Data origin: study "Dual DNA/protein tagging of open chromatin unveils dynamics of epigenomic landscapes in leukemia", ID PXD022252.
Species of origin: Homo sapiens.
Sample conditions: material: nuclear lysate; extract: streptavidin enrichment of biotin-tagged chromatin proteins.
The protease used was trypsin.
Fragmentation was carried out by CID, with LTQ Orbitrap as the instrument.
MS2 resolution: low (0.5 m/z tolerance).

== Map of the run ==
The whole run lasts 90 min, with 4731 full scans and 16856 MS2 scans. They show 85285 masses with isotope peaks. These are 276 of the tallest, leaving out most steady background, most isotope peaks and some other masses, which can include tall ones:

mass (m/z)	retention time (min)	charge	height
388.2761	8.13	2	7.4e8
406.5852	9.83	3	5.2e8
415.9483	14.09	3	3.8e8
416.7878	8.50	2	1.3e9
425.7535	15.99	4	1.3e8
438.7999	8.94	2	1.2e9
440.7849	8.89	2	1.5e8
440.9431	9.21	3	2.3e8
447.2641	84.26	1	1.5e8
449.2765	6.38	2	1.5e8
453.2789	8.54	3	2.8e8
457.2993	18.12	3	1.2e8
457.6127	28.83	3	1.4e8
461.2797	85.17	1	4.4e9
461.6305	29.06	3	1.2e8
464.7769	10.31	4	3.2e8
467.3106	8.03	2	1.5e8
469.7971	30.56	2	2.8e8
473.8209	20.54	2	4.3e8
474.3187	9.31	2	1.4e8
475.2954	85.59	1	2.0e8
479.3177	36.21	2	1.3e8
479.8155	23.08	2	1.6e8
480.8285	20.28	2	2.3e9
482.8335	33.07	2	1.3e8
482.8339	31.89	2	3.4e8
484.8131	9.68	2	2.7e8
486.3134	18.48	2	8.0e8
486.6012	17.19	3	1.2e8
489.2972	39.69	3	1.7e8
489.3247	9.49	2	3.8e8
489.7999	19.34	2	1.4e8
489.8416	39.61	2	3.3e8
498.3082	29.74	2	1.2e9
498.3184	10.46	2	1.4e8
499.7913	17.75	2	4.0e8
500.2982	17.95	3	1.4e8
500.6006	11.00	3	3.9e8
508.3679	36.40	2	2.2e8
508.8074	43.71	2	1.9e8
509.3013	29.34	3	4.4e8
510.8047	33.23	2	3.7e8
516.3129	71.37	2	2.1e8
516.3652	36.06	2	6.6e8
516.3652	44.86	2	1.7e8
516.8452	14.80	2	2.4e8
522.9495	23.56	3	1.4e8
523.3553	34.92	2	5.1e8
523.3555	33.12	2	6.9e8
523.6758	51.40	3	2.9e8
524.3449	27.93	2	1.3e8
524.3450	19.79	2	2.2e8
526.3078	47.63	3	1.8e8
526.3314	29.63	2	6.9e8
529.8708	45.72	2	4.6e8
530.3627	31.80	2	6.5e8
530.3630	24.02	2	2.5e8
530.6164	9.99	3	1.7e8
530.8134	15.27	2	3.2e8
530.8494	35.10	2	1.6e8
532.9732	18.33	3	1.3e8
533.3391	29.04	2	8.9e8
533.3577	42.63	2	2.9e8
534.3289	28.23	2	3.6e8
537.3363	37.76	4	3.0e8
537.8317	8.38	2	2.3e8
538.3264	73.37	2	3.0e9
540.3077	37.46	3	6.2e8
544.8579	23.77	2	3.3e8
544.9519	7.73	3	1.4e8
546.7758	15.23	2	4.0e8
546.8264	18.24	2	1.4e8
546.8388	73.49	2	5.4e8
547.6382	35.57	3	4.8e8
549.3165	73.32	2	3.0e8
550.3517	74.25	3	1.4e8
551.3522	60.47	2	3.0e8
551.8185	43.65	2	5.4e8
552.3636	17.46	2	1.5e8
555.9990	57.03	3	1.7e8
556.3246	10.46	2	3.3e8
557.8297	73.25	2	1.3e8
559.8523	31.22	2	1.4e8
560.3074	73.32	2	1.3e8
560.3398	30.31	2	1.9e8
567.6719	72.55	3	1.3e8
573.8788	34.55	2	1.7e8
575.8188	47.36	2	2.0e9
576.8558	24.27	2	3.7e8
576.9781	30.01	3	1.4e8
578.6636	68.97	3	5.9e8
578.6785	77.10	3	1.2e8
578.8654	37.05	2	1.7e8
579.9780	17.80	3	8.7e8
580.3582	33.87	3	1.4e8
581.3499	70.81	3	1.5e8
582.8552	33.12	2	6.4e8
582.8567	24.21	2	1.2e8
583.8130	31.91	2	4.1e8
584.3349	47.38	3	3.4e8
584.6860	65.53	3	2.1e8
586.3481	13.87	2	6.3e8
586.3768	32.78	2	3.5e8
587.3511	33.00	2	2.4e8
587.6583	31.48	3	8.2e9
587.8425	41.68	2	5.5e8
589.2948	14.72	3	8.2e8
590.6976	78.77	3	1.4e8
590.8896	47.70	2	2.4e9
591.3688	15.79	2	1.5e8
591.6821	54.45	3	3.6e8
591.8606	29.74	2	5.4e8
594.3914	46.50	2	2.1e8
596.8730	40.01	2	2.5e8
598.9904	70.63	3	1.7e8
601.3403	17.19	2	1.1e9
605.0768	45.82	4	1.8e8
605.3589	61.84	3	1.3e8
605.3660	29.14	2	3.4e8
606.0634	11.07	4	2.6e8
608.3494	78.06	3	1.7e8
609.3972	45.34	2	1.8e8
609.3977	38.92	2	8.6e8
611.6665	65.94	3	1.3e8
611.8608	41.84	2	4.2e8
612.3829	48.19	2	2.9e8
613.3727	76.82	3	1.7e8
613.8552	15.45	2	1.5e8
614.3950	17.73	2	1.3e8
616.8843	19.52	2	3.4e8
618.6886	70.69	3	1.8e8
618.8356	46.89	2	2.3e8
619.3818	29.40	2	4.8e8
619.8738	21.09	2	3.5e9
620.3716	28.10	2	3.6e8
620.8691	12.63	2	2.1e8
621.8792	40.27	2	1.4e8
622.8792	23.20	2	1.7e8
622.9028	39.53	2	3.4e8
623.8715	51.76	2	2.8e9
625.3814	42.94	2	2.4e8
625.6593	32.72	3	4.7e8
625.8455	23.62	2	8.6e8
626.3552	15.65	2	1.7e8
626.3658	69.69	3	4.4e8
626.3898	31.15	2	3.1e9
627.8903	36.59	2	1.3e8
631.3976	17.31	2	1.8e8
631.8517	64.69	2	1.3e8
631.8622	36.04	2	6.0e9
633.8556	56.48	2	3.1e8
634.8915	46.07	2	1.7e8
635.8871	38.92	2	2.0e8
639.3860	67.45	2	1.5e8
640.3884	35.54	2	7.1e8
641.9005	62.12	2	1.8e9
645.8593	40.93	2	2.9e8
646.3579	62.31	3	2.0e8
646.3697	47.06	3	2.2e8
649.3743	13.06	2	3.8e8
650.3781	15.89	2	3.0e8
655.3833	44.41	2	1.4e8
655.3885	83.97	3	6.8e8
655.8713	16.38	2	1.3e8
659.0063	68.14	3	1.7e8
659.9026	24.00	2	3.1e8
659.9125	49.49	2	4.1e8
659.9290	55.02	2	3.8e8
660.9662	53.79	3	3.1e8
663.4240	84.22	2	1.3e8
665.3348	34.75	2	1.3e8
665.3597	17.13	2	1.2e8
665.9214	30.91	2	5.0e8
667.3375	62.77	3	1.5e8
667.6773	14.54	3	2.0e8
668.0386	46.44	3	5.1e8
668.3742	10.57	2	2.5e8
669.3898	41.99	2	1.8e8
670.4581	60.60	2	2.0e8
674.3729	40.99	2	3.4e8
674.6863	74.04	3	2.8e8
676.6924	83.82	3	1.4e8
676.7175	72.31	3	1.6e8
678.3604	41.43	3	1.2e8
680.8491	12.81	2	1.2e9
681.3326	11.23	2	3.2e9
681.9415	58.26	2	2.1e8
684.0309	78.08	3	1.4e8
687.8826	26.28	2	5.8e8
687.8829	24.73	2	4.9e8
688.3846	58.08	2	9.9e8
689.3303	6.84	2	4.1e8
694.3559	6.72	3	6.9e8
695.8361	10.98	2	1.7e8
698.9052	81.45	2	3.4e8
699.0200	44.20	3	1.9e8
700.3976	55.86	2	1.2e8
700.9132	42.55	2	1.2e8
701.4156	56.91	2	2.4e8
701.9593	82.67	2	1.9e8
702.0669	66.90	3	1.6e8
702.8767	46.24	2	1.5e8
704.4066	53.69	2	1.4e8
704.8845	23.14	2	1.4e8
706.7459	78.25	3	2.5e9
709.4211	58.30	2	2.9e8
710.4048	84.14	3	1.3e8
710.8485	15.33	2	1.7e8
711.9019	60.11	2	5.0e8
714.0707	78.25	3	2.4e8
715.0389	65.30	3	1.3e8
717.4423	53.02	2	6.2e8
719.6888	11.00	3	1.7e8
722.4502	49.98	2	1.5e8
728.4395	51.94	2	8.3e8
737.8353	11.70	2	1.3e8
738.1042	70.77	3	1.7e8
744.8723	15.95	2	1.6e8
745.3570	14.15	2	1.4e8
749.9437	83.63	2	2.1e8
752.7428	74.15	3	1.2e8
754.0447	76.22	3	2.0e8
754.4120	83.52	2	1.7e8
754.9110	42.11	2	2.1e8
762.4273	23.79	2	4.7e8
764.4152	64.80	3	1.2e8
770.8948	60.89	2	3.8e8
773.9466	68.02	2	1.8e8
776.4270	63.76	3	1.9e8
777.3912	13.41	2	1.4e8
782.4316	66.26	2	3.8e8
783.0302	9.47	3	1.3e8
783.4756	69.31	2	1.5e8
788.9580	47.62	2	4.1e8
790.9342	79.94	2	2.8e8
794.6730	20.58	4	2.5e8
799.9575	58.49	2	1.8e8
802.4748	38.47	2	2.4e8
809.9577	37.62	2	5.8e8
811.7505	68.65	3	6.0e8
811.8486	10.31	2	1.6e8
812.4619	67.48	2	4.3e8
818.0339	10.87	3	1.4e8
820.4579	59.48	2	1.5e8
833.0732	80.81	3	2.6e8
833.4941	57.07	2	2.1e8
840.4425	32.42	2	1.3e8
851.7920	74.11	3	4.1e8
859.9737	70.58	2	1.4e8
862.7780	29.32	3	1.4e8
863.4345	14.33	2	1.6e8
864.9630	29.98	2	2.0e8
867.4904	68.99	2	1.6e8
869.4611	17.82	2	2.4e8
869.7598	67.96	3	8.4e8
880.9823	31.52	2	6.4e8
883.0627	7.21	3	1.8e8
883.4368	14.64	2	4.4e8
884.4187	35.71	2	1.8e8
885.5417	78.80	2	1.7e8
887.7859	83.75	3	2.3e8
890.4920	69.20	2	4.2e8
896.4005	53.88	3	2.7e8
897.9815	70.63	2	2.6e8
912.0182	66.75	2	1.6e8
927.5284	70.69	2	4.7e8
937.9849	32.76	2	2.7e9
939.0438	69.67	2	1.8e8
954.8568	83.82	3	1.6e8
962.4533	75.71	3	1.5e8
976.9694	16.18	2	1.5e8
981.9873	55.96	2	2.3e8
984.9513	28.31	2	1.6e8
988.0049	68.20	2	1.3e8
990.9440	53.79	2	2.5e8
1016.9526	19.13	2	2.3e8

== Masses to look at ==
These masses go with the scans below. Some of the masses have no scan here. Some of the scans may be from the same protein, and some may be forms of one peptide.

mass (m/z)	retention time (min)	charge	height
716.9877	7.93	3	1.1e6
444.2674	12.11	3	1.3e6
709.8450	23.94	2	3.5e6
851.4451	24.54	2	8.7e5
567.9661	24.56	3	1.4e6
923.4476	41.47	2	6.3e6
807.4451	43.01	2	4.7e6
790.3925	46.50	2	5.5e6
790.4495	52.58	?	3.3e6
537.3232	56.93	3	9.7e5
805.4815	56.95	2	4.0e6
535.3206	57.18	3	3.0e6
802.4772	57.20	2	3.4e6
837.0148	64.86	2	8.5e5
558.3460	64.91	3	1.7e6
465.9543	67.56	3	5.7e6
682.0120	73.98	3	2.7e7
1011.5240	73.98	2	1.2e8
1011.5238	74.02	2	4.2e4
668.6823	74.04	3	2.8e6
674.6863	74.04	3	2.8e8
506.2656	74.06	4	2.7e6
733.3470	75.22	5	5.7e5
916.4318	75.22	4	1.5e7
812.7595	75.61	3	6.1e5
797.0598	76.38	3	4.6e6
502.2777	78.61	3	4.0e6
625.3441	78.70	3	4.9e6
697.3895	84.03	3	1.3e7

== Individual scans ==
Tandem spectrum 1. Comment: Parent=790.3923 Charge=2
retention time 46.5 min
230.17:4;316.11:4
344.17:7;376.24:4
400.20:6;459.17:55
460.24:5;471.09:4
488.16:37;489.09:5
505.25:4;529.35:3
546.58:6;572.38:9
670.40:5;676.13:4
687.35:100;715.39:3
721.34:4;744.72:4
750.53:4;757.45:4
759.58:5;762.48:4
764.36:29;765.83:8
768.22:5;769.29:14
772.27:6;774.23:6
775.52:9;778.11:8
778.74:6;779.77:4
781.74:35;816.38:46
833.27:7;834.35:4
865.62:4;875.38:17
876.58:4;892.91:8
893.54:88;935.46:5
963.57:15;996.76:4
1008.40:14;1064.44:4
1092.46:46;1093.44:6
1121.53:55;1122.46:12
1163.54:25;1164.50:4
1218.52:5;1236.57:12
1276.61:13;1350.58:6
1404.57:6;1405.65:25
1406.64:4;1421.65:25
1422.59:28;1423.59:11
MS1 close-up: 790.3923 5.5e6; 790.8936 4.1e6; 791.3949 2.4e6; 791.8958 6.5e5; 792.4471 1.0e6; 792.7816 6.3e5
Annotated peaks:
* 316.11 = a1+
* 344.17 = b1+
* 400.20 = y3-NH3+
* 459.17 = b2+
* 460.24 = b2+ isotope
* 488.16 = y4+
* 489.09 = y4+ isotope
* 572.38 = b3+
* 670.40 = b4-NH3+
* 687.35 = b4+
* 764.36 = y6+
* 781.74 = parent-H2O++
* 816.38 = b5+
* 875.38 = y7-H2O+
* 893.54 = y7+
* 935.46 = a6+
* 963.57 = b6+
* 1008.40 = y8+
* 1092.46 = b7+
* 1093.44 = b7+ isotope
* 1121.53 = y9+
* 1122.46 = y9+ isotope
* 1163.54 = b8+
* 1164.50 = b8+ isotope
* 1218.52 = y10-H2O+
* 1236.57 = y10+
* 1276.61 = b9+
* 1405.65 = b10+
* 1406.64 = b10+ isotope
Leading candidate: (+229.16)-NDLDEFEALER
How sure: very high, 99%
Source protein: Centromere-associated protein E (CENPE, Q02224)

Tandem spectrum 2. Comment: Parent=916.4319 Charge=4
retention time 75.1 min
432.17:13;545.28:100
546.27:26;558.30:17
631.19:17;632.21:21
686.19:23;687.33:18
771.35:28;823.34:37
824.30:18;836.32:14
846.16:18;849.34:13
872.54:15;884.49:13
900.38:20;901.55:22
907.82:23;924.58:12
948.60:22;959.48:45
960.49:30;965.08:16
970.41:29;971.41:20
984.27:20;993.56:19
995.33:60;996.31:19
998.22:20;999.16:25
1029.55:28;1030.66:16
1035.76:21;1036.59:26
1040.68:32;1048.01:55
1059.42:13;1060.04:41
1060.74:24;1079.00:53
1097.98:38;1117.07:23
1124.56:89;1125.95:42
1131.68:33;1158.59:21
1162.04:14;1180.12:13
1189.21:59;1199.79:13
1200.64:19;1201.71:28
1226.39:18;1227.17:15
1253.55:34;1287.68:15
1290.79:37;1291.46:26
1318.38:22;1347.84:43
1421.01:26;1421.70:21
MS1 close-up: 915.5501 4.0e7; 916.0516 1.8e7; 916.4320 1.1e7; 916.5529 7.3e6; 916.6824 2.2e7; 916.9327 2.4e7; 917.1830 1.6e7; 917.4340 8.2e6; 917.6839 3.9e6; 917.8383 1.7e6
Annotated peaks:
* 432.17 = b2+
* 545.28 = b3+
* 546.27 = b3+ isotope
* 558.30 = y5+
* 686.19 = y6+
* 771.35 = b5+
* 823.34 = y7+
* 824.30 = y7+ isotope
* 884.49 = y15++ or b13++
* 900.38 = b6+
* 948.60 = y17++ or b15++
* 970.41 = y8+
* 971.41 = y8+ isotope
* 984.27 = y18++
* 998.22 = b16++
* 1029.55 = b7+
* 1030.66 = b7+ isotope
* 1059.42 = y19++
* 1158.59 = b8+
* 1253.55 = y22++
* 1287.68 = b9+
* 1290.79 = b21++
Leading candidate: (+229.16)-TTIPEEEEEEEEAAGVVVEEELFHQQGTPR and a sodium ion in place of a proton (+21.982 Da), position not fixed by the fragments
How sure: high, 90%
Source protein: Lamin-B1 (LMNB1, P20700)

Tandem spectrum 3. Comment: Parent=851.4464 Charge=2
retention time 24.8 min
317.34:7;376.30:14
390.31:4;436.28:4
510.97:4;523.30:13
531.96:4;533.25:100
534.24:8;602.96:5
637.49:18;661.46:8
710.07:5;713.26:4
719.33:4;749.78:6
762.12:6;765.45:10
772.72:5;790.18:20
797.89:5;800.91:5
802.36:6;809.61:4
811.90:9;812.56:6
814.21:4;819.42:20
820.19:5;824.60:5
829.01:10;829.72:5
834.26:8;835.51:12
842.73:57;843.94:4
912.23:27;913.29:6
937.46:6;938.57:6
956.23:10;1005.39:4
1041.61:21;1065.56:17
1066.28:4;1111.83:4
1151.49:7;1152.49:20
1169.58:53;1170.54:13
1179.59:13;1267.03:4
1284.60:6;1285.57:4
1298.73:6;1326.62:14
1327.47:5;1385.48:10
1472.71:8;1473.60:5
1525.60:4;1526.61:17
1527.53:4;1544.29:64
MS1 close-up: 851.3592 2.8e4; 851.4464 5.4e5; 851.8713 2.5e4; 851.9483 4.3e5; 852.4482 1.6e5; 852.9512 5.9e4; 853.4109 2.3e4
Annotated peaks:
* 317.34 = b1+
* 376.30 = y1+
* 390.31 = a2+
* 523.30 = y2+
* 533.25 = b3+
* 534.24 = b3+ isotope
* 637.49 = y3+
* 661.46 = b4+
* 765.45 = y4+
* 842.73 = parent-H2O++
* 937.46 = b6+
* 1041.61 = y6+
* 1065.56 = b7+
* 1152.49 = y7-NH3+
* 1169.58 = y7+
* 1170.54 = y7+ isotope
* 1179.59 = b8+
* 1284.60 = y8+
* 1285.57 = y8+ isotope
* 1326.62 = b9+
* 1327.47 = b9+ isotope
Leading candidate: (+229.16)-STDQEFQNFK(+229.16)
How sure: very high, 99%
Source protein: Centromere-associated protein E (CENPE, Q02224)

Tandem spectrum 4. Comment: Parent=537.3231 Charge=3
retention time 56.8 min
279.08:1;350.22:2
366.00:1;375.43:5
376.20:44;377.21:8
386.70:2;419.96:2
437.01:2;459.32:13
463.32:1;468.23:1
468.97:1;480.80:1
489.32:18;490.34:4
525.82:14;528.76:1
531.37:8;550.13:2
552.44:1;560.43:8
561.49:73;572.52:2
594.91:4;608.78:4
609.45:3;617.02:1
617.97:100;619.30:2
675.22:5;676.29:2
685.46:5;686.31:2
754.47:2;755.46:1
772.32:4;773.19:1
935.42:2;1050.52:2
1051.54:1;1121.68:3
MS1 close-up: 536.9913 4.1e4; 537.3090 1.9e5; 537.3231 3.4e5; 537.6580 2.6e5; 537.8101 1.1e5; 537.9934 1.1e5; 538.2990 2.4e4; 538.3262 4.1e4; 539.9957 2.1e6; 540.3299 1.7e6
Annotated peaks:
* 376.20 = y1+
* 377.21 = y1+ isotope
* 419.96 = y5++
* 459.32 = b6-H2O++
* 489.32 = y2+
* 490.34 = y2+ isotope
* 525.82 = b7++
* 531.37 = parent-H2O+++
* 560.43 = y3+
* 561.49 = b8++
* 572.52 = b3+
* 608.78 = b9-H2O++
* 617.97 = b9++
* 675.22 = y4+
* 676.29 = y4+ isotope
* 685.46 = b4+
* 686.31 = b4+ isotope
* 754.47 = b5-H2O+
* 772.32 = b5+
* 773.19 = b5+ isotope
* 1121.68 = b8+
Leading candidate: (+229.16)-TLQISYDALK(+229.16)
How sure: very high, 99%
Source protein: Endosome-associated-trafficking regulator 1 (ENTR1, Q96C92)

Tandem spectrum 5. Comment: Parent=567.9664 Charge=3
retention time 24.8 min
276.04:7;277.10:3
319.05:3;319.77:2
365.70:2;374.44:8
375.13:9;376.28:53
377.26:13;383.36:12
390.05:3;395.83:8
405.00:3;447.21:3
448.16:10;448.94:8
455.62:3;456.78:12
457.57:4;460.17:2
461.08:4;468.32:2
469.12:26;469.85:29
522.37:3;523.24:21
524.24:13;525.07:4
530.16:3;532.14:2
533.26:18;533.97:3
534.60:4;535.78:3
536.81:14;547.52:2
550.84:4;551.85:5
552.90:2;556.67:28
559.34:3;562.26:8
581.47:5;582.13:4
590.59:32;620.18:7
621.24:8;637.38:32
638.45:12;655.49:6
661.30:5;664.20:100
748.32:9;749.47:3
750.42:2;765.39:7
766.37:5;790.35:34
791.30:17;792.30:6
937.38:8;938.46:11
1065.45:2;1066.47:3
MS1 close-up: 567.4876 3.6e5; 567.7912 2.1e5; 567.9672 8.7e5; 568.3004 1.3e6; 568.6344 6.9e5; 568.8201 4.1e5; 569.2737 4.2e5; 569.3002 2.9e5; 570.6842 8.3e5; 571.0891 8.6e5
Same neutral mass as scan 3, in a different charge state and at about the same time. Shared peaks include that scan's b3+, b4+, b6+, b7+, y1+, y2+, y3+ and y4+.
Annotated peaks:
* 376.28 = y1+
* 377.26 = y1+ isotope
* 383.36 = y4++
* 395.83 = b5++
* 456.78 = y5++
* 469.12 = b6++
* 523.24 = y2+
* 533.26 = b3+
* 590.59 = b8++
* 637.38 = y3+
* 638.45 = y3+ isotope
* 661.30 = b4+
* 664.20 = b9++
* 748.32 = y4-NH3+
* 749.47 = y4-NH3+ isotope
* 765.39 = y4+
* 766.37 = y4+ isotope
* 790.35 = b5+
* 791.30 = b5+ isotope
* 937.38 = b6+
* 1065.45 = b7+
Leading candidate: (+229.16)-STDQEFQNFK(+229.16)
How sure: very high, 99%
Source protein: Centromere-associated protein E (CENPE, Q02224)

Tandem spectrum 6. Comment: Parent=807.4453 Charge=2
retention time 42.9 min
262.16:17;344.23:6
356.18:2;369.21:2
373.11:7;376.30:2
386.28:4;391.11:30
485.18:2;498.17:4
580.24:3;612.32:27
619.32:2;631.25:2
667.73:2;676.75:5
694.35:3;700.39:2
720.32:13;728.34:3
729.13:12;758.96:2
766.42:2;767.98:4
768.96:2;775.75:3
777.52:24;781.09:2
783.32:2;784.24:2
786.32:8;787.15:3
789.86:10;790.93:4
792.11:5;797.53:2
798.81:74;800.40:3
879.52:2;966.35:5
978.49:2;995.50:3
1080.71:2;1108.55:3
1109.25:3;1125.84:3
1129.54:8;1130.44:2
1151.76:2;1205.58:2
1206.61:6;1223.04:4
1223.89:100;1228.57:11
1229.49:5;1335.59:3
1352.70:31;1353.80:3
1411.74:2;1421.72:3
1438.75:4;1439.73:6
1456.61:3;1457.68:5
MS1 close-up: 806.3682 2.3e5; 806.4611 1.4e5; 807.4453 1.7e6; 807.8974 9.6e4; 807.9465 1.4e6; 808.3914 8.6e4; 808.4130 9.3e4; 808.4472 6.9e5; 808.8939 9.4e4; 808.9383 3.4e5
Annotated peaks:
* 262.16 = y2+
* 373.11 = y3-H2O+
* 386.28 = b1+
* 391.11 = y3+
* 485.18 = b2+
* 612.32 = b8++
* 720.32 = b10++
* 766.42 = y6+
* 798.81 = parent-H2O++
* 879.52 = y7+
* 966.35 = y8+
* 978.49 = b6-NH3+
* 995.50 = b6+
* 1108.55 = b7+
* 1129.54 = y9+
* 1130.44 = y9+ isotope
* 1206.61 = b8-NH3+
* 1223.89 = b8+
* 1228.57 = y10+
* 1229.49 = y10+ isotope
* 1335.59 = b9-NH3+
* 1352.70 = b9+
* 1353.80 = b9+ isotope
* 1411.74 = a10+
* 1421.72 = b10-H2O+
* 1439.73 = b10+
Leading candidate: (+229.16)-RVYSLFLDESR
How sure: very high, 99%
Source protein: RuvB-like 2 (RUVBL2, Q9Y230)

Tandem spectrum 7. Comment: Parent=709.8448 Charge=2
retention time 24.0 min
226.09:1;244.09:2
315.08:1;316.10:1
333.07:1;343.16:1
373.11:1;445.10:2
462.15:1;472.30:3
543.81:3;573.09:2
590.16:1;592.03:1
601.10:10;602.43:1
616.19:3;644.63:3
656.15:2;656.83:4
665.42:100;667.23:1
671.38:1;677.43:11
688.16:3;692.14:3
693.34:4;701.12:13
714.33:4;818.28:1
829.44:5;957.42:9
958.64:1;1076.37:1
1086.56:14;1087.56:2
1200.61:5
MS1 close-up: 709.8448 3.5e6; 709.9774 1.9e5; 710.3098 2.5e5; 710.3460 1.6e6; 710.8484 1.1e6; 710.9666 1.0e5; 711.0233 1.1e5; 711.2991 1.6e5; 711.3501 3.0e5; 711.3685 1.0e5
Annotated peaks:
* 445.10 = y4-NH3+
* 462.15 = y4+
* 472.30 = b2+
* 688.16 = y6-NH3+
* 701.12 = parent-H2O++
* 714.33 = b4+
* 829.44 = b5+
* 957.42 = b6+
* 1086.56 = b7+
* 1087.56 = b7+ isotope
* 1200.61 = b8+
Leading candidate: (+229.16)-IEELDQENEA
How sure: very high, 99%
Source protein: Matrin-3 (MATR3, P43243)

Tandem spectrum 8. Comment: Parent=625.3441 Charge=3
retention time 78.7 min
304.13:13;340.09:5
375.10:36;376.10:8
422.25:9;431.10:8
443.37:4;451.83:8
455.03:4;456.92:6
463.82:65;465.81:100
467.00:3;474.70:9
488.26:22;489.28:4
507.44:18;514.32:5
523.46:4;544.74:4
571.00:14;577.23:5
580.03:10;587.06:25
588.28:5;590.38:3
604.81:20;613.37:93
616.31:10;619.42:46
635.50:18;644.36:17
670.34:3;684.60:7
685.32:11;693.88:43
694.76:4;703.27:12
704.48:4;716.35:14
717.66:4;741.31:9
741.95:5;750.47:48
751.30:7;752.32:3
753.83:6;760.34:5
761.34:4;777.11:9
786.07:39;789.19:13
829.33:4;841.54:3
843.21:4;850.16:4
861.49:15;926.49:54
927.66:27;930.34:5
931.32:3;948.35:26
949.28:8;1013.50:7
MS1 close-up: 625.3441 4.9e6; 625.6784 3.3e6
Annotated peaks:
* 304.13 = y2+
* 375.10 = y3+
* 376.10 = y3+ isotope
* 463.82 = y8++
* 465.81 = b7-H2O++
* 474.70 = b7++
* 488.26 = y4+
* 489.28 = y4+ isotope
* 507.44 = y9++
* 523.46 = b8++
* 571.00 = b9-H2O++
* 580.03 = b9++
* 590.38 = b3+
* 619.42 = parent-H2O+++
* 635.50 = b10-H2O++
* 644.36 = b10++
* 685.32 = b4-H2O+ or b11-H2O++
* 693.88 = b11++
* 703.27 = b4+
* 716.35 = y6+
* 741.31 = b12-H2O++
* 750.47 = b12++
* 760.34 = b5+
* 777.11 = b13-H2O++
* 786.07 = b13++
* 829.33 = y7+
* 861.49 = b6+
* 926.49 = y8+
* 927.66 = y8+ isotope
* 948.35 = b7+
* 949.28 = b7+ isotope
* 1013.50 = y9+
Leading candidate: (+229.16)-SWSLGTSPLEVLAER
How sure: very high, 99%
Source protein: [F-actin]-monooxygenase MICAL3 (MICAL3, Q7RTP6)

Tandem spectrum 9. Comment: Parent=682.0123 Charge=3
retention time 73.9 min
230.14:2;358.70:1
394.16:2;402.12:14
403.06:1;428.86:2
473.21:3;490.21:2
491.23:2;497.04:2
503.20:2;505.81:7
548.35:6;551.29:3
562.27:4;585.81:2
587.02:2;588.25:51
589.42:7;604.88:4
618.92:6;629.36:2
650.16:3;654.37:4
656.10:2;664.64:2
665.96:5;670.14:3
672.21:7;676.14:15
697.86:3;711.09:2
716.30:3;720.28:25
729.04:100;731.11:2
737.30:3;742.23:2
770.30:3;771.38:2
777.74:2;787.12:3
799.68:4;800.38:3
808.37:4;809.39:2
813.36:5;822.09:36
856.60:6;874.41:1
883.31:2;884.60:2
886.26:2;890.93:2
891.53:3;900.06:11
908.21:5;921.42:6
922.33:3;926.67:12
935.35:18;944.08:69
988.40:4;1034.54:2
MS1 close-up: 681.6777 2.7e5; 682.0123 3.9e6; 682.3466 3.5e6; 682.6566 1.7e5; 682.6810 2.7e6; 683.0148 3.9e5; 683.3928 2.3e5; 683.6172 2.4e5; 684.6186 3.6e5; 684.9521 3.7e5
Annotated peaks: nothing assigned
Leading candidate: unidentified

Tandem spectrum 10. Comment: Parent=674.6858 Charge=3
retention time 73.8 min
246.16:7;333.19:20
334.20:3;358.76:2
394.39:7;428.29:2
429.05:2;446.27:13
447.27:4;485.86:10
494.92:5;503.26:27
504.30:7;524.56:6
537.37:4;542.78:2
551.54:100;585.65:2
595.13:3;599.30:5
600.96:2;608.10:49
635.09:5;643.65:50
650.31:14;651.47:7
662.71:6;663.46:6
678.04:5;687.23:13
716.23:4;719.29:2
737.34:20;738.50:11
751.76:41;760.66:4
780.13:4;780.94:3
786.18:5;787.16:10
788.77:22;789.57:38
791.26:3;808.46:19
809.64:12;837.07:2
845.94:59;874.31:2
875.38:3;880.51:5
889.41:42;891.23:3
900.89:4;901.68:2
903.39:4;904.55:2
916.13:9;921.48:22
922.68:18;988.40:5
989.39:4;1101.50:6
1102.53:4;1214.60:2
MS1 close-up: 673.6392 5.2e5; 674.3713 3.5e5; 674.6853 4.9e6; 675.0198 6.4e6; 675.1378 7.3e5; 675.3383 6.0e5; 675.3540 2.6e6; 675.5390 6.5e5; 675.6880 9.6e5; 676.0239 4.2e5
Annotated peaks:
* 246.16 = y2+
* 333.19 = y3+
* 428.29 = y4-H2O+
* 446.27 = y4+
* 447.27 = y4+ isotope
* 503.26 = y5+
* 504.30 = y5+ isotope
* 551.54 = b9++
* 608.10 = b10++
* 643.65 = b11++
* 650.31 = y6+
* 651.47 = y6+ isotope
* 687.23 = b12++
* 716.23 = b5+
* 737.34 = y7+
* 738.50 = y7+ isotope
* 788.77 = b14++
* 808.46 = y8+
* 809.64 = y8+ isotope
* 874.31 = b7+
* 889.41 = b16++
* 921.48 = y9+
* 988.40 = b8+
* 989.39 = b8+ isotope
* 1101.50 = b9+
* 1102.53 = b9+ isotope
* 1214.60 = b10+
Leading candidate: (+229.16)-GDADQASNILASFGLSAR
How sure: very high, 99%
Source protein: Matrin-3 (MATR3, P43243)

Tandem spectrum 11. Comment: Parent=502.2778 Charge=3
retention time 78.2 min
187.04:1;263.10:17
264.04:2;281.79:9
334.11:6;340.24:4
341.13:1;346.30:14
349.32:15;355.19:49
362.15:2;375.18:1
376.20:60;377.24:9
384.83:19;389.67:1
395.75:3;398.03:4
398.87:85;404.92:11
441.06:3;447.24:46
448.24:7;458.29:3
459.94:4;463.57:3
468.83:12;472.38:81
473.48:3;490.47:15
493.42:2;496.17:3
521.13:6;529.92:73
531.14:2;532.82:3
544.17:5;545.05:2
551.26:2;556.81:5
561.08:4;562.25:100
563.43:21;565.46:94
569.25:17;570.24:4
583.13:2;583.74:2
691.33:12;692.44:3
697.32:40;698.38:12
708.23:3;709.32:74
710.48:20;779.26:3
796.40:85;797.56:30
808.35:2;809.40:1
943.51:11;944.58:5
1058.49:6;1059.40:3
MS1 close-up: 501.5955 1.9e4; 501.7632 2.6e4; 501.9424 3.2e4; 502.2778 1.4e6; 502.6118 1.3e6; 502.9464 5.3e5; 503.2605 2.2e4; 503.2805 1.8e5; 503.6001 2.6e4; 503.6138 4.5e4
Annotated peaks:
* 281.79 = y3++
* 340.24 = b4-H2O++
* 349.32 = b4++
* 376.20 = y1+
* 377.24 = y1+ isotope
* 395.75 = y5-H2O++
* 404.92 = y5++
* 447.24 = y2+
* 448.24 = y2+ isotope
* 472.38 = b6++
* 529.92 = b7++
* 562.25 = y3+
* 563.43 = y3+ isotope
* 565.46 = b8++
* 697.32 = b4+
* 698.38 = b4+ isotope
* 808.35 = y5+
* 809.40 = y5+ isotope
* 943.51 = b6+
* 944.58 = b6+ isotope
* 1058.49 = b7+
* 1059.40 = b7+ isotope
Leading candidate: (+229.16)-VPRDMDDAK(+229.16)
How sure: high, 90%
Source protein: Transmembrane protein 41B (TMEM41B, Q5BJD5)

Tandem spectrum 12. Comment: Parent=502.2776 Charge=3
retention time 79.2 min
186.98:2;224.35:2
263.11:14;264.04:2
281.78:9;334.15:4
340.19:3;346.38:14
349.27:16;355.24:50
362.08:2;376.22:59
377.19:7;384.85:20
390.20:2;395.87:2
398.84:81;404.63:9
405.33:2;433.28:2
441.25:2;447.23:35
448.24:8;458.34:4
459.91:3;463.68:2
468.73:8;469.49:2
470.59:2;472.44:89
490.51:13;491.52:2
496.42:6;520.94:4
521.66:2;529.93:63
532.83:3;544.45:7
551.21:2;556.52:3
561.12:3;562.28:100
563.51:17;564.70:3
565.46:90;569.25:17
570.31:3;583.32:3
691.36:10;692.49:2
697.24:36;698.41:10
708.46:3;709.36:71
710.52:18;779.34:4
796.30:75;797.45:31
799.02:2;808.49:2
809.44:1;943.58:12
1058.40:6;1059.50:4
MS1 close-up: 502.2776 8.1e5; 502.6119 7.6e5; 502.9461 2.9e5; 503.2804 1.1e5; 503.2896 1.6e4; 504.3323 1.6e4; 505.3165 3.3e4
Same precursor as scan 11. Shared peaks include that scan's b7++, b8++, y1+, y2+, y3+, y3++, y5+ and y5++.
Annotated peaks:
* 281.78 = y3++
* 340.19 = b4-H2O++
* 349.27 = b4++
* 376.22 = y1+
* 377.19 = y1+ isotope
* 404.63 = y5++
* 447.23 = y2+
* 448.24 = y2+ isotope
* 472.44 = b6++
* 529.93 = b7++
* 562.28 = y3+
* 565.46 = b8++
* 697.24 = b4+
* 698.41 = b4+ isotope
* 808.49 = y5+
* 943.58 = b6+
* 1058.40 = b7+
* 1059.50 = b7+ isotope
Leading candidate: (+229.16)-VPRDMDDAK(+229.16)
How sure: high, 90%
Source protein: Transmembrane protein 41B (TMEM41B, Q5BJD5)

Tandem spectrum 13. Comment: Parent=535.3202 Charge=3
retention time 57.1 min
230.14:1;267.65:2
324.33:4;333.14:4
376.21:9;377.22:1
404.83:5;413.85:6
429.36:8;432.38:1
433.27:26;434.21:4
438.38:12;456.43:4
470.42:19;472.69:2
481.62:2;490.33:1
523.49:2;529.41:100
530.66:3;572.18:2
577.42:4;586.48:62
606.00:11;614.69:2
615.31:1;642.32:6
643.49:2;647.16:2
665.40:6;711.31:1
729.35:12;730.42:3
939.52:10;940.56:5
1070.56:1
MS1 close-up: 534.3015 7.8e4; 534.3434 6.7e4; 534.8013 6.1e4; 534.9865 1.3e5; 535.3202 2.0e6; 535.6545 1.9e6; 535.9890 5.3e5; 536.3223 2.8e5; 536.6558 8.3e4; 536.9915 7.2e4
Annotated peaks:
* 333.14 = y4++
* 376.21 = y1+
* 377.22 = y1+ isotope
* 404.83 = b6-H2O++
* 413.85 = b6++
* 429.36 = y6-H2O++
* 433.27 = y2+
* 434.21 = y2+ isotope
* 438.38 = y6++
* 470.42 = b7++
* 577.42 = b9-H2O++
* 586.48 = b9++
* 606.00 = b10-H2O++
* 642.32 = b4+
* 643.49 = b4+ isotope
* 665.40 = y4+
* 729.35 = b5+
* 730.42 = b5+ isotope
* 939.52 = b7+
* 940.56 = b7+ isotope
* 1070.56 = b8+
Leading candidate: (+229.16)-ELGISPIMTGK(+229.16)
How sure: very high, 99%
Source protein: [F-actin]-monooxygenase MICAL3 (MICAL3, Q7RTP6)

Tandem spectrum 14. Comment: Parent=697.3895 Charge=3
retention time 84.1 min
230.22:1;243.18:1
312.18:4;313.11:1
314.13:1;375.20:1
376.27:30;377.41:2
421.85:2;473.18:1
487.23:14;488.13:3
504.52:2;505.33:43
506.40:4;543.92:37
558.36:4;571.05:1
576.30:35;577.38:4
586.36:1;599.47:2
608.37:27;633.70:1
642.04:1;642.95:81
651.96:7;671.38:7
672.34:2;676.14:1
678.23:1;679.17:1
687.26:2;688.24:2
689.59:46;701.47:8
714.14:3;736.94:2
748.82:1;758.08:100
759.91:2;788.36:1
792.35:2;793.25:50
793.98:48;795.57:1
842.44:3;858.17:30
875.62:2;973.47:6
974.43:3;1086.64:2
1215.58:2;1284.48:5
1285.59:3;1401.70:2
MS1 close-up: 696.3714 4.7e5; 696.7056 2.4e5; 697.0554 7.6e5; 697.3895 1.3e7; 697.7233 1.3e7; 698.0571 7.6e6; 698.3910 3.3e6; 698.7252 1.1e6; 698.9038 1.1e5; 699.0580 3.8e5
Annotated peaks:
* 376.27 = y1+
* 377.41 = y1+ isotope
* 487.23 = y2-H2O+ or b6++
* 505.33 = y2+
* 506.40 = y2+ isotope
* 543.92 = b7++
* 576.30 = y3+
* 577.38 = y3+ isotope
* 586.36 = b3+
* 608.37 = b8++
* 642.95 = b9-H2O++
* 651.96 = b9++
* 671.38 = y4-H2O+
* 672.34 = y4-H2O+ isotope
* 701.47 = b10++
* 758.08 = b11++
* 793.25 = b12++
* 842.44 = b5+
* 858.17 = b13++
* 973.47 = b6+
* 974.43 = b6+ isotope
* 1215.58 = b8+
* 1401.70 = b10+
Leading candidate: (+229.16)-NELQQMLESVIAEK(+229.16)
How sure: very high, 99%
Source protein: Centromere-associated protein E (CENPE, Q02224)

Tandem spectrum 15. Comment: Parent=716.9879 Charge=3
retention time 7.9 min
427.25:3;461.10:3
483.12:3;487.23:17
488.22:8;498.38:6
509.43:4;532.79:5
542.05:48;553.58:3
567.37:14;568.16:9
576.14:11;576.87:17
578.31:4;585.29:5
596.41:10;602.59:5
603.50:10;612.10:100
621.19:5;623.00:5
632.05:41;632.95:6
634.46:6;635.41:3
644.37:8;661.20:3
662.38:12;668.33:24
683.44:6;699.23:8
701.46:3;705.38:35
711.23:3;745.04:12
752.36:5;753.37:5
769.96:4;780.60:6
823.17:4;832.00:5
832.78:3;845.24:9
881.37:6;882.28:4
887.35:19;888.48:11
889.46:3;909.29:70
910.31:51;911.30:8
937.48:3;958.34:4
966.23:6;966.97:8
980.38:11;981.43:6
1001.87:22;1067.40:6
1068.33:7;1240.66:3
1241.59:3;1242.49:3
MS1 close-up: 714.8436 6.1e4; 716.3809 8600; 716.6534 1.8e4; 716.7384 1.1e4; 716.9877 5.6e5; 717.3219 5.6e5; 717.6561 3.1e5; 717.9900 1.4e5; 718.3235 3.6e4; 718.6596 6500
Annotated peaks:
* 461.10 = y5+
* 487.23 = b3+
* 488.22 = b3+ isotope
* 542.05 = b9++
* 576.14 = b10-H2O++
* 585.29 = b10++
* 612.10 = y6+
* 752.36 = b6+
* 845.24 = b15++
* 881.37 = b7+
* 882.28 = b7+ isotope
* 909.29 = y9+
* 910.31 = y9+ isotope
* 937.48 = b17++
* 980.38 = y10+
* 981.43 = y10+ isotope
* 1001.87 = b19++
* 1067.40 = y11+
* 1240.66 = b11+
Leading candidate: (+229.16)-AADPPAENSSAPEAEQGGAE and a sodium ion in place of a proton (+21.982 Da), position not fixed by the fragments
How sure: low, 40%
Source protein: Y-box-binding protein 1 (YBX1, P67809), if the peptide is right

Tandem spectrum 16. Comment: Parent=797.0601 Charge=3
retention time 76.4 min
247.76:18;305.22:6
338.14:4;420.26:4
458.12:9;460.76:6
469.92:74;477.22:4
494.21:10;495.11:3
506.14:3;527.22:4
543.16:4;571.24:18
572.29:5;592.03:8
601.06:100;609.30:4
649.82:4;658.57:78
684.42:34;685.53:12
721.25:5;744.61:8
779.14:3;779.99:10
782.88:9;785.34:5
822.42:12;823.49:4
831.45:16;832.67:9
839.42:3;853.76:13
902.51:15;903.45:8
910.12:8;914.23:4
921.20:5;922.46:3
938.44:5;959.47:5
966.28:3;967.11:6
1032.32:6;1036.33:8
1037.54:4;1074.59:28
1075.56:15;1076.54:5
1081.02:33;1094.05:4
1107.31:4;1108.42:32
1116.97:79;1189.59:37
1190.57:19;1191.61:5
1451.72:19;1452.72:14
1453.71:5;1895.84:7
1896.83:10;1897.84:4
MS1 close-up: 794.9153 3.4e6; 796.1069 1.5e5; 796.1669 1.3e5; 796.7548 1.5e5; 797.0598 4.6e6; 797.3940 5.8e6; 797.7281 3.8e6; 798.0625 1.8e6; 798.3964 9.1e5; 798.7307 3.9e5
Annotated peaks:
* 247.76 = y3++
* 305.22 = y4++
* 420.26 = y6++
* 458.12 = b2+
* 469.92 = y7++
* 477.22 = y3-NH3+
* 494.21 = y3+
* 495.11 = y3+ isotope
* 527.22 = y8++
* 571.24 = b3+
* 572.29 = b3+ isotope
* 592.03 = y9-H2O++
* 601.06 = y9++
* 609.30 = y4+
* 658.57 = y10++
* 684.42 = b4+
* 685.53 = b4+ isotope
* 721.25 = y5-NH3+
* 744.61 = y12++
* 779.99 = y13++
* 822.42 = y6-NH3+
* 823.49 = y6-NH3+ isotope
* 831.45 = b5+
* 839.42 = y6+
* 853.76 = y14++
* 902.51 = b6+
* 903.45 = b6+ isotope
* 910.12 = y15++
* 938.44 = y7+
* 959.47 = b7+
* 1074.59 = b8+
* 1075.56 = b8+ isotope
* 1108.42 = b17++
* 1189.59 = b9+
* 1190.57 = b9+ isotope
* 1451.72 = b11+
* 1452.72 = b11+ isotope
* 1895.84 = b15+
Leading candidate: (+229.16)-PMLIFAGDDFDVTEDYRR
How sure: very high, 99%
Source protein: Ribosome production factor 2 homolog (RPF2, Q9H7B2)

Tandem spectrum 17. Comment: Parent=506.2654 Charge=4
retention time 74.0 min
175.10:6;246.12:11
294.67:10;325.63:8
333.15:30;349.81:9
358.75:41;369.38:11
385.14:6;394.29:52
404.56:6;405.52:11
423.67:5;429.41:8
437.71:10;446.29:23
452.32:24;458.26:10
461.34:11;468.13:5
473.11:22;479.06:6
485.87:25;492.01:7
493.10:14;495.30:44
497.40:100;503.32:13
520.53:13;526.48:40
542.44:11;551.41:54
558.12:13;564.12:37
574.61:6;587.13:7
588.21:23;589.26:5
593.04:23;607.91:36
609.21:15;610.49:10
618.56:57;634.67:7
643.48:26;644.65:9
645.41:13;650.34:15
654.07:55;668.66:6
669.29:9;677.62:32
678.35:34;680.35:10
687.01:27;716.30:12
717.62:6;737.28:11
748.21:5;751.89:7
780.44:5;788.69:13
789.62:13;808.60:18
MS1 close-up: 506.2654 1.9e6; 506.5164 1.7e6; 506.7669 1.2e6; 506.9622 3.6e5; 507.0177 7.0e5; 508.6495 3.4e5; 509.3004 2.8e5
Same neutral mass as scan 10, in a different charge state and at about the same time. Shared peaks include scan 10's b11++, b12++, y2+, y3+, y4+, y5+, y6+ and y7+.
Annotated peaks:
* 175.10 = y1+
* 246.12 = y2+
* 325.63 = y6++
* 333.15 = y3+
* 358.75 = b5++
* 369.38 = y7++
* 394.29 = b6++
* 446.29 = y4+
* 461.34 = y9++
* 503.32 = y5+
* 542.44 = b9-H2O++
* 551.41 = b9++
* 588.21 = b4+
* 589.26 = b4+ isotope
* 607.91 = b10++
* 618.56 = y12++
* 643.48 = b11++
* 650.34 = y6+
* 654.07 = y13++
* 687.01 = b12++
* 716.30 = b5+
* 737.28 = y7+
Leading candidate: (+229.16)-GDADQASNILASFGLSAR
How sure: very high, 99%
Source protein: Matrin-3 (MATR3, P43243)

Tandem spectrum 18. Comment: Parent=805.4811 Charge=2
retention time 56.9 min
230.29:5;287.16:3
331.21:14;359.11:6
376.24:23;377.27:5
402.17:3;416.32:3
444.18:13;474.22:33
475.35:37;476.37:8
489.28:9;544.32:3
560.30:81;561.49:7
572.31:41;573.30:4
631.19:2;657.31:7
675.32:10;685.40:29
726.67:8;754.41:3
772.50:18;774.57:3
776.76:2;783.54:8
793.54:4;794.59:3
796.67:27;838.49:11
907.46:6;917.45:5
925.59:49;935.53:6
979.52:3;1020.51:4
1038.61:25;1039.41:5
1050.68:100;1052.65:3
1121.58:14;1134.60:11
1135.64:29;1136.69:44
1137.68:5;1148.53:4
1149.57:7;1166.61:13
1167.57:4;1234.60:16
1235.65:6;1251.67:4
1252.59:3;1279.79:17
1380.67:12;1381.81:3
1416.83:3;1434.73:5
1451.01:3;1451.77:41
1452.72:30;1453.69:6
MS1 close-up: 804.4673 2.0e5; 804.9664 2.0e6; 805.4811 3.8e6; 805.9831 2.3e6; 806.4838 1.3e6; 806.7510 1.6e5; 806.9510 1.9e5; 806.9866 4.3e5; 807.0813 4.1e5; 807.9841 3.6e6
Same neutral mass as scan 4, at another charge and at about the same time. Recurring here: that scan's b3+, b4+, b5+, b8+, y1+, y2+, y3+ and y4+.
Annotated peaks:
* 331.21 = b1+
* 376.24 = y1+
* 377.27 = y1+ isotope
* 416.32 = a2+
* 444.18 = b2+
* 489.28 = y2+
* 544.32 = a3+
* 560.30 = y3+
* 561.49 = y3+ isotope
* 572.31 = b3+
* 573.30 = b3+ isotope
* 675.32 = y4+
* 685.40 = b4+
* 754.41 = b5-H2O+
* 772.50 = b5+
* 796.67 = parent-H2O++
* 838.49 = y5+
* 907.46 = y6-H2O+
* 917.45 = b6-H2O+
* 925.59 = y6+
* 935.53 = b6+
* 1020.51 = y7-H2O+
* 1038.61 = y7+
* 1050.68 = b7+
* 1121.58 = b8+
* 1148.53 = y8-H2O+
* 1149.57 = y8-NH3+
* 1166.61 = y8+
* 1167.57 = y8+ isotope
* 1234.60 = b9+
* 1235.65 = b9+ isotope
* 1279.79 = y9+
Leading candidate: (+229.16)-TLQISYDALK(+229.16)
How sure: very high, 99%
Source protein: Endosome-associated-trafficking regulator 1 (ENTR1, Q96C92)

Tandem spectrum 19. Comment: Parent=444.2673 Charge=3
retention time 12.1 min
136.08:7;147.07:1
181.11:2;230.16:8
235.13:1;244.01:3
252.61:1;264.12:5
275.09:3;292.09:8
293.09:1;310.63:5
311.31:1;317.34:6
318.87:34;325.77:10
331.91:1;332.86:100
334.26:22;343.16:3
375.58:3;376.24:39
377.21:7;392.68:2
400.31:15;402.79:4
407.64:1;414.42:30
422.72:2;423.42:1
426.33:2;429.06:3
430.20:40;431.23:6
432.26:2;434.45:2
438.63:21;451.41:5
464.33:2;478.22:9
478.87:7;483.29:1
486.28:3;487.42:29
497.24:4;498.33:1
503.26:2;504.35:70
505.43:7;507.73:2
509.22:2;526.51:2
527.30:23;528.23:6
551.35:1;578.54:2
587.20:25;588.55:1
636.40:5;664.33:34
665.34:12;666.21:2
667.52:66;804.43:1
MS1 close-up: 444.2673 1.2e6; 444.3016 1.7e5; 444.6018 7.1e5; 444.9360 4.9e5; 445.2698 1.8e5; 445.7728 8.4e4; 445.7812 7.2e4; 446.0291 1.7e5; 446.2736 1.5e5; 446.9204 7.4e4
Annotated peaks:
* 136.08 = imm(Y)
* 332.86 = b4++
* 334.26 = y3++
* 376.24 = y1+
* 377.21 = y1+ isotope
* 402.79 = y4++
* 414.42 = b5++
* 430.20 = b2+
* 431.23 = b2+ isotope
* 451.41 = y5++
* 478.22 = b6++
* 486.28 = y2-H2O+
* 504.35 = y2+
* 505.43 = y2+ isotope
* 527.30 = b3+
* 528.23 = b3+ isotope
* 664.33 = b4+
* 665.34 = b4+ isotope
* 667.52 = y3+
* 804.43 = y4+
Leading candidate: (+229.16)-SLPHYQK(+229.16)
How sure: very high, 99%
Source protein: Matrin-3 (MATR3, P43243)

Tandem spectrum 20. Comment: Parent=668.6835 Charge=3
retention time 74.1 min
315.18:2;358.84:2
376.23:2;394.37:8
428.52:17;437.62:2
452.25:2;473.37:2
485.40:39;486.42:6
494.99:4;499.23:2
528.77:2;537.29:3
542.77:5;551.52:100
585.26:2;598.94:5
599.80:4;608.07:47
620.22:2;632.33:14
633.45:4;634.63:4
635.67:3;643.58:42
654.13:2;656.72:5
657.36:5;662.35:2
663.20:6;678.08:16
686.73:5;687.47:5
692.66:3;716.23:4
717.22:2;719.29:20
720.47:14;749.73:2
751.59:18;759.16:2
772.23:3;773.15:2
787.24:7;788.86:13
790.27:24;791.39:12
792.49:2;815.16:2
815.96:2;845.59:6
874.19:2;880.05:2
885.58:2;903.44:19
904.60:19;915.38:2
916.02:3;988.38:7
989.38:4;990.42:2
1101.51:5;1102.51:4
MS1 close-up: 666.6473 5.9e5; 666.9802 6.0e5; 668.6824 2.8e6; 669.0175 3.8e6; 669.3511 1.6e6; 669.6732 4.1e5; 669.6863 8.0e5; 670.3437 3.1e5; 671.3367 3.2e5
Relative to scan 17, this peptide measures about 18.00 Da lighter. Recurring here: that scan's b5+, b6++, b9++, b10++ and b11++. Shifted by that mass: scan 17's y3+ to 315.18, y5+ to 485.40, y6+ to 632.33, y7+ to 719.29.
Annotated peaks:
* 315.18 = y3+
* 394.37 = b6++
* 485.40 = y5+
* 486.42 = y5+ isotope
* 551.52 = b9++
* 608.07 = b10++
* 632.33 = y6+
* 633.45 = y6+ isotope
* 643.58 = b11++
* 678.08 = b12-H2O++
* 716.23 = b5+
* 717.22 = b5+ isotope
* 719.29 = y7+
* 751.59 = b13-H2O++
* 787.24 = b6+
* 788.86 = b14++
* 790.27 = y8+
* 791.39 = y8+ isotope
* 880.05 = b16++
* 903.44 = y9+
* 915.38 = b17++
* 988.38 = b8+
* 989.38 = b8+ isotope
* 1101.51 = b9+
* 1102.51 = b9+ isotope
Leading candidate: (+229.16)-GDADQASNILASFGLS(-18.01)AR
How sure: high, 90%
Source protein: Matrin-3 (MATR3, P43243)

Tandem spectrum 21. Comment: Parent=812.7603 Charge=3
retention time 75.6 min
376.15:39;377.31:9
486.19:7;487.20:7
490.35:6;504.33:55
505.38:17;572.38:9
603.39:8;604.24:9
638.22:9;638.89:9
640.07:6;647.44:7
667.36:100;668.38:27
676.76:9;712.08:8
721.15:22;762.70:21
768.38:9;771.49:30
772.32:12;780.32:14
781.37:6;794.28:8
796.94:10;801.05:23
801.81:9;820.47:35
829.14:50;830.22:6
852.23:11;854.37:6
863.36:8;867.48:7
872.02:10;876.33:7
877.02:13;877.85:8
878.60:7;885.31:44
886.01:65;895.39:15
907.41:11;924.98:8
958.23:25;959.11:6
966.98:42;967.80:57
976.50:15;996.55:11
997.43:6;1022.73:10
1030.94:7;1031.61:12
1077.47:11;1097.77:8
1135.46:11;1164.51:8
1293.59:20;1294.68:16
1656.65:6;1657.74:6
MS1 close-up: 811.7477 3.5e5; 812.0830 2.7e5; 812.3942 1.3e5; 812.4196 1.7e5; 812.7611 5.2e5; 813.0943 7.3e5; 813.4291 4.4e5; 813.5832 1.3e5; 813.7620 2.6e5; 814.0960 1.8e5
Annotated peaks:
* 376.15 = y1+
* 377.31 = y1+ isotope
* 486.19 = y2-H2O+
* 487.20 = y2-NH3+
* 490.35 = b2+
* 504.33 = y2+
* 505.38 = y2+ isotope
* 572.38 = y7++
* 603.39 = b3+
* 638.22 = b10-H2O++
* 647.44 = b10++
* 667.36 = y3+
* 668.38 = y3+ isotope
* 721.15 = b11++
* 771.49 = b12++
* 780.32 = y4+
* 781.37 = y4+ isotope
* 829.14 = b13++
* 876.33 = b14-H2O++
* 885.31 = b14++
* 895.39 = y5+
* 966.98 = b15++
* 976.50 = b7+
* 996.55 = y6+
* 997.43 = y6+ isotope
* 1030.94 = b16++
* 1077.47 = b8+
* 1164.51 = b9+
* 1293.59 = b10+
* 1294.68 = b10+ isotope
* 1656.65 = b13+
* 1657.74 = b13+ isotope
Leading candidate: (+229.16)-LFLSDGNTSEFTDIYQK(+229.16)
How sure: very high, 99%
Source protein: Inhibitor of Bruton tyrosine kinase (IBTK, Q9P2D0)

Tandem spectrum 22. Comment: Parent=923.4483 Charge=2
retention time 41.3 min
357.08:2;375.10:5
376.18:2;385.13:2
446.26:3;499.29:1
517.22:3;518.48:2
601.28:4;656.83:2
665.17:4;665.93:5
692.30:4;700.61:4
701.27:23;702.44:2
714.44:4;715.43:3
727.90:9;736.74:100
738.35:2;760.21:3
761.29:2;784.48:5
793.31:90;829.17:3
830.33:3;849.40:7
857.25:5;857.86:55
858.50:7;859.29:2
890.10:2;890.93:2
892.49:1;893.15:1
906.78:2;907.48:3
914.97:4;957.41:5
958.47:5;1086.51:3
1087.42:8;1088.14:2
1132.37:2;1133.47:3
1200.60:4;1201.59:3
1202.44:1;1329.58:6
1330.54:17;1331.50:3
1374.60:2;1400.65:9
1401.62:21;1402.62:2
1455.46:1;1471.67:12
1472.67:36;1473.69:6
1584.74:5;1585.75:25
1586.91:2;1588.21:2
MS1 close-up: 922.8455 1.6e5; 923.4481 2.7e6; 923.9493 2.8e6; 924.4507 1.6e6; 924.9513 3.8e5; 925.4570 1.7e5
Compared with scan 7, the neutral mass is about 427.21 Da heavier. The peaks in common include scan 7's b4+, b6+, b7+ and b8+.
Annotated peaks:
* 375.10 = y3+
* 446.26 = y4+
* 517.22 = y5+
* 601.28 = b3+
* 714.44 = b4+
* 760.21 = y7+
* 957.41 = b6+
* 1086.51 = b7+
* 1200.60 = b8+
* 1201.59 = b8+ isotope
* 1329.58 = b9+
* 1400.65 = b10+
* 1471.67 = b11+
* 1584.74 = b12+
Leading candidate: (+229.16)-IEELDQENEAALEN
How sure: high, 90%
Source protein: Matrin-3 (MATR3, P43243)

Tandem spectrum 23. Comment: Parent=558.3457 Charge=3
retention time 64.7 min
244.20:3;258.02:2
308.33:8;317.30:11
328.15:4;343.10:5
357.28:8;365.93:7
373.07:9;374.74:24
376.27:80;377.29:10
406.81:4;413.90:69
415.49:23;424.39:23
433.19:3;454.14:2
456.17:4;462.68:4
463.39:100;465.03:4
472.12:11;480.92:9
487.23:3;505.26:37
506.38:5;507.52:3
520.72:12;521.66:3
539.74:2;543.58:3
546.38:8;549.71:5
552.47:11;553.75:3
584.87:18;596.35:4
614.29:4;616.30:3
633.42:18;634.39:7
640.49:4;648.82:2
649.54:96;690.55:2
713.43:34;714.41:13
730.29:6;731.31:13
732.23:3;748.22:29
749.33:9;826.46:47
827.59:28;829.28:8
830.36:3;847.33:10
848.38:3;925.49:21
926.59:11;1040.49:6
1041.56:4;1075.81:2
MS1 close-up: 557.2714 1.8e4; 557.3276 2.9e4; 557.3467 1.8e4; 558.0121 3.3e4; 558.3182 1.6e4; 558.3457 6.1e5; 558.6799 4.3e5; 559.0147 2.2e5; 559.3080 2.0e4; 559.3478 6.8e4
Annotated peaks:
* 317.30 = y3++
* 357.28 = b5++
* 374.74 = y4++
* 376.27 = y1+
* 377.29 = y1+ isotope
* 413.90 = b6++
* 424.39 = y5++
* 463.39 = b7++
* 480.92 = y6++
* 487.23 = y2-H2O+
* 505.26 = y2+
* 506.38 = y2+ isotope
* 520.72 = b8++
* 552.47 = parent-H2O+++
* 584.87 = b9++
* 596.35 = b4-H2O+
* 614.29 = b4+
* 616.30 = y3-NH3+
* 633.42 = y3+
* 634.39 = y3+ isotope
* 649.54 = b10++
* 713.43 = b5+
* 714.41 = b5+ isotope
* 730.29 = y4-H2O+
* 731.31 = y4-NH3+
* 732.23 = y4-NH3+ isotope
* 748.22 = y4+
* 749.33 = y4+ isotope
* 826.46 = b6+
* 827.59 = b6+ isotope
* 847.33 = y5+
* 848.38 = y5+ isotope
* 925.49 = b7+
* 926.59 = b7+ isotope
* 1040.49 = b8+
Leading candidate: (+229.16)-ALSLVIVDQEK(+229.16)
How sure: very high, 99%
Source protein: Structure-specific endonuclease subunit EME1 (EME1, Q96AY2)

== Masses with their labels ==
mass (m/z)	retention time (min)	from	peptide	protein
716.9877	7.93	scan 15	(+229.16)-AADPPAENSSAPEAEQGGAE with a sodium ion in place of a proton (+21.982 Da); the site is not settled (only a guess)	YBX1, if the peptide is right
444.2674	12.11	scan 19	(+229.16)-SLPHYQK(+229.16)	MATR3
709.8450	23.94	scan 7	(+229.16)-IEELDQENEA	MATR3
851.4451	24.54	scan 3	(+229.16)-STDQEFQNFK(+229.16)	CENPE
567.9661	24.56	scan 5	(+229.16)-STDQEFQNFK(+229.16)	CENPE
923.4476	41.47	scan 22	(+229.16)-IEELDQENEAALEN	MATR3
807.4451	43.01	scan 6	(+229.16)-RVYSLFLDESR	RUVBL2
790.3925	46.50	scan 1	(+229.16)-NDLDEFEALER	CENPE
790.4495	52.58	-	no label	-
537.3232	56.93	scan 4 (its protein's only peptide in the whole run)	(+229.16)-TLQISYDALK(+229.16)	ENTR1 (rests on one peptide)
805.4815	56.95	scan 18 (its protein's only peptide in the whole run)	(+229.16)-TLQISYDALK(+229.16)	ENTR1 (rests on one peptide)
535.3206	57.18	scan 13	(+229.16)-ELGISPIMTGK(+229.16)	MICAL3
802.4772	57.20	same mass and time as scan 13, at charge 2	(+229.16)-ELGISPIMTGK(+229.16)	MICAL3
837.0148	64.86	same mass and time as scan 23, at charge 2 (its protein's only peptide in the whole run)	(+229.16)-ALSLVIVDQEK(+229.16)	EME1 (rests on one peptide)
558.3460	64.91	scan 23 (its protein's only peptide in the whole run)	(+229.16)-ALSLVIVDQEK(+229.16)	EME1 (rests on one peptide)
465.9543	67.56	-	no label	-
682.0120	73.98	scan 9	no label	-
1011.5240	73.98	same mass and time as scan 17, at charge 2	(+229.16)-GDADQASNILASFGLSAR	MATR3
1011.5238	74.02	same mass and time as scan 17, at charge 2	(+229.16)-GDADQASNILASFGLSAR	MATR3
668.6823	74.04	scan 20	(+229.16)-GDADQASNILASFGLS(-18.01)AR	MATR3
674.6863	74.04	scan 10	(+229.16)-GDADQASNILASFGLSAR	MATR3
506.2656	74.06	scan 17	(+229.16)-GDADQASNILASFGLSAR	MATR3
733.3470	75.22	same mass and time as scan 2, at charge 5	(+229.16)-TTIPEEEEEEEEAAGVVVEEELFHQQGTPR plus a sodium ion in place of a proton (+21.982 Da), site not determined	LMNB1
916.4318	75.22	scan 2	(+229.16)-TTIPEEEEEEEEAAGVVVEEELFHQQGTPR with a sodium ion in place of a proton (+21.982 Da); the site is not settled	LMNB1
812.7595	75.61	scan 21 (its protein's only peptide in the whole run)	(+229.16)-LFLSDGNTSEFTDIYQK(+229.16)	IBTK (rests on one peptide)
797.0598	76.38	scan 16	(+229.16)-PMLIFAGDDFDVTEDYRR	RPF2
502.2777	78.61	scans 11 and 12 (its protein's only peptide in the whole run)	(+229.16)-VPRDMDDAK(+229.16)	TMEM41B (rests on one peptide)
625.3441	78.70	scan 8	(+229.16)-SWSLGTSPLEVLAER	MICAL3
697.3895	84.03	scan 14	(+229.16)-NELQQMLESVIAEK(+229.16)	CENPE

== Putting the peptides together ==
- Scans 1, 3, 5 and 14: 3 peptides of Centromere-associated protein E (CENPE, Q02224). These scans cover residues 532-542, 814-823 and 1053-1066 of its 2701 residues.
- Scans 7, 10, 17, 19, 20 and 22: 4 peptides of Matrin-3 (MATR3, P43243). These scans cover residues 103-120, 720-733 and 823-829 of its 847 residues.
- Scans 8 and 13: 2 peptides of [F-actin]-monooxygenase MICAL3 (MICAL3, Q7RTP6). These scans cover residues 427-441 and 589-599 of its 2002 residues.